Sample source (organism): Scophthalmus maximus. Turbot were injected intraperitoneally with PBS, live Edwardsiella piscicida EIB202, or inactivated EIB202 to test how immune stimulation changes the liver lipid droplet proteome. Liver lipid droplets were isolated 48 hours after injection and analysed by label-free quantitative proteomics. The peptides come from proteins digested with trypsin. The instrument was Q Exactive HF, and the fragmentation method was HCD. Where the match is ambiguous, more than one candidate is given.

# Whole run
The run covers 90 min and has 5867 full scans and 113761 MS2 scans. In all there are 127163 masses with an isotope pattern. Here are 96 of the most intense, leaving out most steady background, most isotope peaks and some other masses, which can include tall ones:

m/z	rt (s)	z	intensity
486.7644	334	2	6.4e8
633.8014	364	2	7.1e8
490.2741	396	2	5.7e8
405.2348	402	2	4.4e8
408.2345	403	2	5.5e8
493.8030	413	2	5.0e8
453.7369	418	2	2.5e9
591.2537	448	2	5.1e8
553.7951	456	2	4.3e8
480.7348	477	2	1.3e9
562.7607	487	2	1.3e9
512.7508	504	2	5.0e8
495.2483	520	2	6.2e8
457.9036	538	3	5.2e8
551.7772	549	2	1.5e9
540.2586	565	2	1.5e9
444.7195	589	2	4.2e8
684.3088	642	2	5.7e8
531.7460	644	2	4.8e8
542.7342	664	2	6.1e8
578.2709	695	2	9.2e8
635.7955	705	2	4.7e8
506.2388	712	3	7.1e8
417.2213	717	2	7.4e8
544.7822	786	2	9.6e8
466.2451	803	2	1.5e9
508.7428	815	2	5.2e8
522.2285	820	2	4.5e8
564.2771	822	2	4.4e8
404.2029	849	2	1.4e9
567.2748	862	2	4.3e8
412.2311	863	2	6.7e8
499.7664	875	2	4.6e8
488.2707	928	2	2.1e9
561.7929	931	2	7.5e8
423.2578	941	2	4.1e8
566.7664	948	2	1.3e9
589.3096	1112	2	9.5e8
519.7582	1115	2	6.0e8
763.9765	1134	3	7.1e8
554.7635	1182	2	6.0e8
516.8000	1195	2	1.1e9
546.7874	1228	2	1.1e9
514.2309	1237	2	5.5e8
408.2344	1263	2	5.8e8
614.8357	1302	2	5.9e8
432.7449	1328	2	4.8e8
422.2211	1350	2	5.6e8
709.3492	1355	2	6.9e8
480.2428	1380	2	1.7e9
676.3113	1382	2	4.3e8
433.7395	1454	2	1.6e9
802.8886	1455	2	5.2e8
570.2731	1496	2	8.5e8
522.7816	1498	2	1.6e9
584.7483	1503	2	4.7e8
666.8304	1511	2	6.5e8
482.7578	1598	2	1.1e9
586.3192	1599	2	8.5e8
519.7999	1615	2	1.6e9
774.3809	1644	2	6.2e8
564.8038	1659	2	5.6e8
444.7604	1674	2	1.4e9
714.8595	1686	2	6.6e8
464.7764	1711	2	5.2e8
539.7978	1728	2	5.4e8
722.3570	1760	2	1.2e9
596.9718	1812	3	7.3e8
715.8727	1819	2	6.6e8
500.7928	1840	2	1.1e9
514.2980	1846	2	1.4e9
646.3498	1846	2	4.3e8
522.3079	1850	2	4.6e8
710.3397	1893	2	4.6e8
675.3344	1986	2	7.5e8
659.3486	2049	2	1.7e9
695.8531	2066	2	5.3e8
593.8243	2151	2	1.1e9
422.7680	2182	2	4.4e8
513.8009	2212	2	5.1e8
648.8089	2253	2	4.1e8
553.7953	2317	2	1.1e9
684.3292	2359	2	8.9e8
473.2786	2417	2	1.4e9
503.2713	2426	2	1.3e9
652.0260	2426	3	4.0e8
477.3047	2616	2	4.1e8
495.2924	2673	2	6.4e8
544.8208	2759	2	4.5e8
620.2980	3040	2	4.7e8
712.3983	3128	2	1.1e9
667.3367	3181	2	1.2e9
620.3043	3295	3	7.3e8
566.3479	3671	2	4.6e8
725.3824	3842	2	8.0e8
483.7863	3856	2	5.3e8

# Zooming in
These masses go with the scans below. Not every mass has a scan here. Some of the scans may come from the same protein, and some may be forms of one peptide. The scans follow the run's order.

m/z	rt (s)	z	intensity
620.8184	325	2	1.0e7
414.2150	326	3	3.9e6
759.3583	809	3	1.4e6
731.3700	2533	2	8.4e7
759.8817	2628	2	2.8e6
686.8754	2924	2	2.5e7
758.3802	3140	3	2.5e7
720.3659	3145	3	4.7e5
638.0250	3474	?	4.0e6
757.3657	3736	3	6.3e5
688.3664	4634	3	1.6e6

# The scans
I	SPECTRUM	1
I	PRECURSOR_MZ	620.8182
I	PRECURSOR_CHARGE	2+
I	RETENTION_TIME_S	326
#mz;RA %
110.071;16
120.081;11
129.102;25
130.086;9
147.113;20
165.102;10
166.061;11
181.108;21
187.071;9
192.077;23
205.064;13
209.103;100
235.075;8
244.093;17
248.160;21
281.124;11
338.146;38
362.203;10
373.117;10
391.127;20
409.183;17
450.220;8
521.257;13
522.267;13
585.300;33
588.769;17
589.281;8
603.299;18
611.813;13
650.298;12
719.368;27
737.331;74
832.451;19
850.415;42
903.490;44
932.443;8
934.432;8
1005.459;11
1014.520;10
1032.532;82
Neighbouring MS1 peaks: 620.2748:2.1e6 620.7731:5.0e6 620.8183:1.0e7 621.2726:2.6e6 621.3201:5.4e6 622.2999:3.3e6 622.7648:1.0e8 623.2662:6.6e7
Best hit: AHEALTQQSQK
Chance of being right: 99%
Alternatives: none in contention
Source protein: Ribosome binding protein 1a (rrbp1a, A0A8D3AB82)
Fragment annotation:
209.103 → b2
1032.532 → y9
903.490 → y8
338.146 → b3
585.300 → y10++
719.368 → y6
129.102 → y1-H2O
181.108 → a2
147.113 → y1
832.451 → y7
409.183 → b4
110.071 → Imm-H
522.267 → b5
611.813 → parent-H2O++
1014.520 → y9-H2O
362.203 → y3
130.086 → y1-NH3
Likely also present: ADGM(ox)ISEASDTK [z=2] - b2 187.071, b3 244.093, y2 248.160, b4 391.127, y4 450.220, y5 521.257, y6 650.298, y7 737.331, y8 850.415

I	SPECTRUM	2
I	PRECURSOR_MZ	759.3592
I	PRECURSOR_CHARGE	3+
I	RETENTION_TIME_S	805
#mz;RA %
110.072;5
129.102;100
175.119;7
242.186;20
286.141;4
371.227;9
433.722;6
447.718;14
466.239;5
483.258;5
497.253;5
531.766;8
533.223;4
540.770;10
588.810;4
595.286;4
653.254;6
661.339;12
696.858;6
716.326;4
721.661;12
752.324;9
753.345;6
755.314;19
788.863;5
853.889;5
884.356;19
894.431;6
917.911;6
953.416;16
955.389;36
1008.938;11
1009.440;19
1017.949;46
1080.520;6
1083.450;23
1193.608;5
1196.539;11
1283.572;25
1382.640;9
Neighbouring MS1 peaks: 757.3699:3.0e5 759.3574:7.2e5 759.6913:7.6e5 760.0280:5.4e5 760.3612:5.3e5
Best hit: LKEAEEGHVSLQAEC(cam)EQYR
Chance of being right: 99%
Alternatives: none in contention
Source protein: Ribosome binding protein 1a (rrbp1a, A0A8D3AB82)
Fragment annotation:
1017.949 → y17++
955.389 → y7
1283.572 → y10
1083.450 → y8
242.186 → b2
1009.440 → y17-NH3++
884.356 → y6
755.314 → y5
953.416 → y16++
447.718 → b8++
661.339 → b12++
721.661 → y18+++
1196.539 → y9
1008.938 → y17-H2O++
540.770 → b10++
371.227 → b3
1382.640 → y11
531.766 → b10-H2O++
175.119 → y1
753.345 → parent-H2O+++
917.911 → y15++
894.431 → b8
1080.520 → b10
696.858 → b13++
497.253 → b9++
788.863 → y13++
110.072 → Imm-H
1193.608 → b11
466.239 → y3
595.286 → y4
533.223 → y8-H2O++

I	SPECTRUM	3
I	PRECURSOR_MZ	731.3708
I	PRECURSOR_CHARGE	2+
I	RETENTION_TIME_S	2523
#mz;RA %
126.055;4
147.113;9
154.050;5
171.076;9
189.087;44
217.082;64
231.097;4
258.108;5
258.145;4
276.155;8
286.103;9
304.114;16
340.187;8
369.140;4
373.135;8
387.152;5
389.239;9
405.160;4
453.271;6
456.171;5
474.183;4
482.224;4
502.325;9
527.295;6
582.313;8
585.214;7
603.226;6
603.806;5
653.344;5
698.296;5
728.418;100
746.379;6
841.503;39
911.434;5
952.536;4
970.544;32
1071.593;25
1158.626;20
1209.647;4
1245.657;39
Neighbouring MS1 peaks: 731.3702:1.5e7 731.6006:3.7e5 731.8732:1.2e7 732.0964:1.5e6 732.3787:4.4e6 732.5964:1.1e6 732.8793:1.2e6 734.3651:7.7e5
Best hit: SESSTELPELLEK
Chance of being right: 99%
Alternatives: none in contention
Source protein: Ribosome binding protein 1a (rrbp1a, A0A8D3AB82)
Fragment annotation:
728.418 → y6
217.082 → b2
189.087 → a2
841.503 → y7
1245.657 → y11
970.544 → y8
1071.593 → y9
1158.626 → y10
304.114 → b3
389.239 → y3
286.103 → b3-H2O
502.325 → y4
147.113 → y1
276.155 → y2
582.313 → internal-PELLE
373.135 → b4-H2O
340.187 → internal-ELP
603.226 → b6-H2O
453.271 → internal-LPEL
527.295 → y9-H2O++
231.097 → internal-TE
405.160 → internal-ESST
474.183 → b5-H2O
952.536 → y8-H2O
258.145 → y2-H2O

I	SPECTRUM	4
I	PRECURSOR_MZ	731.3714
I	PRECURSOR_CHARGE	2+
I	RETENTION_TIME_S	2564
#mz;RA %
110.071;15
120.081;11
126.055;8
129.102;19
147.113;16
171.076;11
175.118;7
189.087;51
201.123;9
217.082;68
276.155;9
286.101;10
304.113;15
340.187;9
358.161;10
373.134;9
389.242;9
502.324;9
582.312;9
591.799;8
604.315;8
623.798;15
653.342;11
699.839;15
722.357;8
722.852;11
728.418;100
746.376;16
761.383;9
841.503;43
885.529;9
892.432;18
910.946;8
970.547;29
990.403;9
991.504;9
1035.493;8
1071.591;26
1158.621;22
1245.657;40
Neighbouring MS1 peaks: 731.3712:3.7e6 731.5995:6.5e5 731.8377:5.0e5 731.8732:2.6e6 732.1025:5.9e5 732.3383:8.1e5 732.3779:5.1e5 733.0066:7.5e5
Same precursor as scan 3. Shared peaks include scan 3's y3, y4, y6, y7, y8, y9, y10 and y11.
Best hit: SESSTELPELLEK
Chance of being right: 99%
Alternatives: none in contention
Source protein: Ribosome binding protein 1a (rrbp1a, A0A8D3AB82)
Fragment annotation:
728.418 → y6
217.082 → b2
189.087 → a2
841.503 → y7
1245.657 → y11
970.547 → y8
1071.591 → y9
1158.621 → y10
129.102 → y1-H2O
147.113 → y1
304.113 → b3
722.852 → parent-NH3++
286.101 → b3-H2O
389.242 → y3
582.312 → internal-PELLE
502.324 → y4
276.155 → y2
373.134 → b4-H2O
340.187 → internal-ELP

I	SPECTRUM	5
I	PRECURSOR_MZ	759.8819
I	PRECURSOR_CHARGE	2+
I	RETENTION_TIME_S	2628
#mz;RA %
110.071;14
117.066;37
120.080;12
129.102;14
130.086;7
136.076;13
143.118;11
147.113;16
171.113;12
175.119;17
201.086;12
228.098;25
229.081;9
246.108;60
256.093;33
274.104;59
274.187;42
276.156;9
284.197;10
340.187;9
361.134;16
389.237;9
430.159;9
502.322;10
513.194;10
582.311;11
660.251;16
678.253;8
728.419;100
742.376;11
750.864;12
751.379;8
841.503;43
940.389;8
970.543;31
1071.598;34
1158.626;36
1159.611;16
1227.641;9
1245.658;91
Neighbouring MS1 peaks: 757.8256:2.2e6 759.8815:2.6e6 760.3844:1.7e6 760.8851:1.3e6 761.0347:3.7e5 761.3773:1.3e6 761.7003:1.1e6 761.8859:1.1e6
Relative to scan 4, this peptide measures about 57.02 Da heavier. The peaks in common include scan 4's y3, y4, y6, y7, y8, y9, y10 and y11. Shifted by that mass: that scan's b2 to 274.104, b3 to 361.134.
Best hit: (cam)-SESSTELPELLEK
Chance of being right: 50%
Alternatives: SE(cam)SSTELPELLEK 15%
Source protein: Ribosome binding protein 1a (rrbp1a, A0A8D3AB82), if the peptide is right
Fragment annotation (top candidate):
728.419 → y6
1245.658 → y11
246.108 → a2
274.104 → b2
841.503 → y7
117.066 → a1
1158.626 → y10
1071.598 → y9
256.093 → b2-H2O
970.543 → y8
361.134 → b3
660.251 → b6-H2O
147.113 → y1
129.102 → y1-H2O
582.311 → internal-PELLE
502.322 → y4
340.187 → internal-ELP
430.159 → b4-H2O
276.156 → y2
389.237 → y3
1227.641 → y11-H2O
678.253 → b6
130.086 → y1-NH3

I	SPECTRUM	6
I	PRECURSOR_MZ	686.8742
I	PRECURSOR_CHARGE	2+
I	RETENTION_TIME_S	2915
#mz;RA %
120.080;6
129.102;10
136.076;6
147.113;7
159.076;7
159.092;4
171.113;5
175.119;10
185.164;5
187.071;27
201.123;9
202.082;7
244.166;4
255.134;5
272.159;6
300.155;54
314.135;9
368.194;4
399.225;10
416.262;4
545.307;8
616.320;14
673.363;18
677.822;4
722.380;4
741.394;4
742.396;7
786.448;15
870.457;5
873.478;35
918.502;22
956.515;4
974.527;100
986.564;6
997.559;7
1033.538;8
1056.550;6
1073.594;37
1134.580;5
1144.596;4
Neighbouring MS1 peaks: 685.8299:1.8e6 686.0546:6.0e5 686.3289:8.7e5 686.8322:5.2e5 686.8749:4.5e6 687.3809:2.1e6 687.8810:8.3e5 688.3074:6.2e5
Best hit: DALVTSLQEQLR
Chance of being right: 99%
Alternatives: none in contention
Source protein: Ribosome binding protein 1a (rrbp1a, A0A8D3AB82)
Fragment annotation:
974.527 → y8
300.155 → b3
1073.594 → y9
873.478 → y7
187.071 → b2
673.363 → y5
786.448 → y6
399.225 → b4
175.119 → y1
201.123 → internal-VT
545.307 → y4
159.076 → a2
272.159 → a3
416.262 → y3
956.515 → y8-H2O

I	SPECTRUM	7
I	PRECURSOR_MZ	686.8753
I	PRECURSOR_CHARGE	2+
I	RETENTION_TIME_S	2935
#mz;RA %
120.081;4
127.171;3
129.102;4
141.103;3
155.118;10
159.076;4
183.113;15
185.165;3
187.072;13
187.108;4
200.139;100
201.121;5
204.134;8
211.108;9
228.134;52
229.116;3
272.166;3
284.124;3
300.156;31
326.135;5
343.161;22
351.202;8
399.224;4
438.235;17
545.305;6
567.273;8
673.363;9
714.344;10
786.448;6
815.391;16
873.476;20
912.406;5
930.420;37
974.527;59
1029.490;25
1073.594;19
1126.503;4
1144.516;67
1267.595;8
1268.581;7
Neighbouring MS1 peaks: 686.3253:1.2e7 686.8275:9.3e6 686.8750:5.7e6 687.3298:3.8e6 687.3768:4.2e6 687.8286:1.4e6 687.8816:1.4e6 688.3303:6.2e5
The same precursor as scan 6 and at about the same time. The peaks in common include scan 6's b3, b4, y4, y5, y6, y7, y8 and y9.
Best hit: DALVTSLQEQLR
Chance of being right: 99%
Alternatives: none in contention
Source protein: Ribosome binding protein 1a (rrbp1a, A0A8D3AB82)
Fragment annotation:
974.527 → y8
300.156 → b3
873.476 → y7
1073.594 → y9
187.072 → b2
673.363 → y5
786.448 → y6
545.305 → y4
399.224 → b4
159.076 → a2
Likely also present: NLDVDTFESFGK [z=2] - y2 204.134, b2 228.134, b3 343.161, y3 351.202, y4 438.235, y5 567.273, y6 714.344, y7 815.391, y8 930.420, y9 1029.490, y10 1144.516

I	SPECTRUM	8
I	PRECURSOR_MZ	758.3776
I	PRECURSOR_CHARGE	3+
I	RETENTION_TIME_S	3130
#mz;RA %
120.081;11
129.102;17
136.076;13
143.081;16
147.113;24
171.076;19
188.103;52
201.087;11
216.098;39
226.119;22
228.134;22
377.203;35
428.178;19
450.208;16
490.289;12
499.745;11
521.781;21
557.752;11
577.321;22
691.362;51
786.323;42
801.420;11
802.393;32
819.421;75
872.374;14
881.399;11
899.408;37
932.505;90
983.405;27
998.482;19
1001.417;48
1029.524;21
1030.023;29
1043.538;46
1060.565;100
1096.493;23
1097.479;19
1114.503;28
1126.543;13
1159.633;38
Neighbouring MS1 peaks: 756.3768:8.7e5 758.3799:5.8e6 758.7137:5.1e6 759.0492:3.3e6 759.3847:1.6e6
Best hit: NTPQSDGTAELVQLQNSLTEK
Chance of being right: 99%
Alternatives: none in contention
Source protein: Ribosome binding protein 1a (rrbp1a, A0A8D3AB82)
Fragment annotation:
1060.565 → y9
932.505 → y8
819.421 → y7
188.103 → a2
691.362 → y6
1001.417 → b10
1043.538 → y9-NH3
216.098 → b2
1159.633 → y10
377.203 → y3
802.393 → y7-NH3
1030.023 → y19++ isotope
1114.503 → b11
983.405 → b10-H2O
147.113 → y1
1096.493 → b11-H2O
577.321 → y5
226.119 → internal-PQ
228.134 → internal-VQ
1029.524 → y19++
521.781 → y9-H2O++
1097.479 → b11-NH3
428.178 → internal-PQSD
129.102 → y1-H2O
872.374 → b9
490.289 → y4
201.087 → internal-AE

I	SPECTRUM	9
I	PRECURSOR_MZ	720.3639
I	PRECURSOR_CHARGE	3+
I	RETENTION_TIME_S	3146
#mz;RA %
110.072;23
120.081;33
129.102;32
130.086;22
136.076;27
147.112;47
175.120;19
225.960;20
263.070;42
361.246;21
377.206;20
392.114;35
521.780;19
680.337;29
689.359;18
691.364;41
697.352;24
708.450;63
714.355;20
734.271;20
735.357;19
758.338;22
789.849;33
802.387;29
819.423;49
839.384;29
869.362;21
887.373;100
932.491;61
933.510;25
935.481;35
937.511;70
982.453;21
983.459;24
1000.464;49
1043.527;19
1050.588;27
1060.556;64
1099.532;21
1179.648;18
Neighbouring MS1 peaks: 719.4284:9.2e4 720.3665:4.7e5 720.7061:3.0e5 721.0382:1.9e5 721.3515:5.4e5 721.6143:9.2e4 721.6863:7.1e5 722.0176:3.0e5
Compared with scan 8, the neutral mass is about 114.04 Da lighter. Shared peaks include scan 8's y1, y3, y6, y7, y8 and y9. Moved by the same mass: that scan's b9 to 758.338 (b8 here), b10 to 887.373 (b9 here), b11 to 1000.464 (b10 here).
Best hit: TPQSDGTAELVQLQNSLTEK
Chance of being right: 90%
Alternatives: none in contention
Source protein: Ribosome binding protein 1a (rrbp1a, A0A8D3AB82)
Fragment annotation:
887.373 → b9
1060.556 → y9
932.491 → y8
819.423 → y7
1000.464 → b10
147.112 → y1
691.364 → y6
129.102 → y1-H2O
802.387 → y7-NH3
983.459 → b10-H2O isotope
758.338 → b8
130.086 → y1-NH3
1099.532 → b11
869.362 → b9-H2O
982.453 → b10-H2O
714.355 → parent-H2O+++
377.206 → y3
1043.527 → y9-NH3
521.780 → y9-H2O++

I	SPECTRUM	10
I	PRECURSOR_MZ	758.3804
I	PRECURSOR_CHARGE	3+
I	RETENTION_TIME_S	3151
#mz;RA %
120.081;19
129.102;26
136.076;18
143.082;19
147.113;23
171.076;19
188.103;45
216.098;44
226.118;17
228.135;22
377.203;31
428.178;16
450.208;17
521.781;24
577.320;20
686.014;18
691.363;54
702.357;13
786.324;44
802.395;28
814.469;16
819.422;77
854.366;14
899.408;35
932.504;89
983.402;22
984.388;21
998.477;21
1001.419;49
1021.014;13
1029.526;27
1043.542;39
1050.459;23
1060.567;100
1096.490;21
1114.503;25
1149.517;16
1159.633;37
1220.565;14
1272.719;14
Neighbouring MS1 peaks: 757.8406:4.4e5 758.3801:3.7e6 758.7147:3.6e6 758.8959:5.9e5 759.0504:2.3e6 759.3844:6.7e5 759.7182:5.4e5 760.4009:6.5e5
The same precursor as scan 8 and at about the same time. Shared peaks include scan 8's y3, y5, y6, y7, y8, y9, y10 and y19++.
Best hit: NTPQSDGTAELVQLQNSLTEK
Chance of being right: 98%
Alternatives: none in contention
Source protein: Ribosome binding protein 1a (rrbp1a, A0A8D3AB82)
Fragment annotation:
1060.567 → y9
932.504 → y8
819.422 → y7
691.363 → y6
1001.419 → b10
188.103 → a2
216.098 → b2
1043.542 → y9-NH3
1159.633 → y10
377.203 → y3
802.395 → y7-NH3
1029.526 → y19++
129.102 → y1-H2O
1114.503 → b11
521.781 → y9-H2O++
147.113 → y1
228.135 → internal-VQ
983.402 → b10-H2O
984.388 → b10-NH3
1096.490 → b11-H2O
577.320 → y5
226.118 → internal-PQ
428.178 → internal-PQSD
854.366 → b9-H2O
1272.719 → y11
1021.014 → y19-NH3++

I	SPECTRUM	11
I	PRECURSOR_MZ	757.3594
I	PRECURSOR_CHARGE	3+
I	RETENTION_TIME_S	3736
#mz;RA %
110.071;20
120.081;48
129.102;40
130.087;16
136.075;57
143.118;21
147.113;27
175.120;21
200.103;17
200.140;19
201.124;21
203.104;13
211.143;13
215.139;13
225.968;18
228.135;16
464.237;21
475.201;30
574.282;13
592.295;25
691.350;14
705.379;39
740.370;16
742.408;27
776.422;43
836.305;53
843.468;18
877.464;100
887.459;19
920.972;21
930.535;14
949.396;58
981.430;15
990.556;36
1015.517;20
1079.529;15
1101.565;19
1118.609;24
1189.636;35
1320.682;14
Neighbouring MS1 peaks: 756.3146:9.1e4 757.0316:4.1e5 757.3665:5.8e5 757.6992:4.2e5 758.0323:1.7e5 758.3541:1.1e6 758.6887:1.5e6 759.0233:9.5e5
Best hit: M(ox)TTDEQNIMAQLTALQSETK selected as M+1
Chance of being right: 99%
Alternatives: none in contention
Source protein: Ribosome binding protein 1a (rrbp1a, A0A8D3AB82)
Fragment annotation:
877.464 → y8
949.396 → b8
836.305 → b7
776.422 → y7
129.102 → y1-H2O
705.379 → y6
990.556 → y9
1189.636 → y11
147.113 → y1
592.295 → y5
1118.609 → y10
464.237 → y4
200.140 → internal-NI-CO
200.103 → internal-AQ
228.135 → internal-NI
130.087 → y1-NH3
1320.682 → y12
215.139 → internal-LT
574.282 → y5-H2O
203.104 → internal-TT

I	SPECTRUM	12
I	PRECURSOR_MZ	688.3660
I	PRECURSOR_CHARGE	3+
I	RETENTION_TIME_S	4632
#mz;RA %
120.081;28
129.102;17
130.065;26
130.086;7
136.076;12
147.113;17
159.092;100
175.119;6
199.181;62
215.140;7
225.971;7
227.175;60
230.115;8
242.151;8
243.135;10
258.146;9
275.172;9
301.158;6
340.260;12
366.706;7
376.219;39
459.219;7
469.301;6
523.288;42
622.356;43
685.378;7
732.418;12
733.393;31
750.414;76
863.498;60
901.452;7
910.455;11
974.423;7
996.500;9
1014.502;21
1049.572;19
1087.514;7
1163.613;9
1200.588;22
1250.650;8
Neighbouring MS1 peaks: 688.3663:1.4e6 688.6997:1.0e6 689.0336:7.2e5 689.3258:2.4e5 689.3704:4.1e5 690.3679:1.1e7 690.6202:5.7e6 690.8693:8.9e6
Best hit: ILLETDQSNWLQVFTQK
Chance of being right: 99%
Alternatives: none in contention
Source protein: Ribosome binding protein 1a (rrbp1a, A0A8D3AB82)
Fragment annotation:
159.092 → Imm-W
750.414 → y6
199.181 → a2
863.498 → y7
227.175 → b2
622.356 → y5
523.288 → y4
376.219 → y3
733.393 → y6-NH3
120.081 → Imm-F
1200.588 → b10
1014.502 → b9
1049.572 → y8
147.113 → y1
129.102 → y1-H2O
340.260 → b3
243.135 → internal-LE
1163.613 → y9
275.172 → y2
258.146 → y2-NH3
996.500 → b9-H2O
1250.650 → y10
242.151 → internal-LQ
230.115 → internal-TQ
215.140 → internal-LE-CO
685.378 → b6
130.086 → y1-NH3
366.706 → y6-H2O++
469.301 → b4

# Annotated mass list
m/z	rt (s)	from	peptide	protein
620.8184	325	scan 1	AHEALTQQSQK	rrbp1a
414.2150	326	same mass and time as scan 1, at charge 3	AHEALTQQSQK	rrbp1a
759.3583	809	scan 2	LKEAEEGHVSLQAEC(cam)EQYR	rrbp1a
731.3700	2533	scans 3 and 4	SESSTELPELLEK	rrbp1a
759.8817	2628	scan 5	(cam)-SESSTELPELLEK (uncertain)	rrbp1a, if the peptide is right
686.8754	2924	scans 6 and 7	DALVTSLQEQLR	rrbp1a
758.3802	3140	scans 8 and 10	NTPQSDGTAELVQLQNSLTEK	rrbp1a
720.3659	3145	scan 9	TPQSDGTAELVQLQNSLTEK	rrbp1a
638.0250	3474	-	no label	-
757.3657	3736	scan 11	M(ox)TTDEQNIMAQLTALQSETK selected as M+1	rrbp1a
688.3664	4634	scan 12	ILLETDQSNWLQVFTQK	rrbp1a

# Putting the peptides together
- Scans 1, 2, 3, 4, 6, 7, 8, 9, 10, 11 and 12: 8 peptides of Ribosome binding protein 1a (rrbp1a, A0A8D3AB82). These scans cover residues 762-794, 800-819 and 829-888 of its 1144 residues. Scan 5 may belong here too.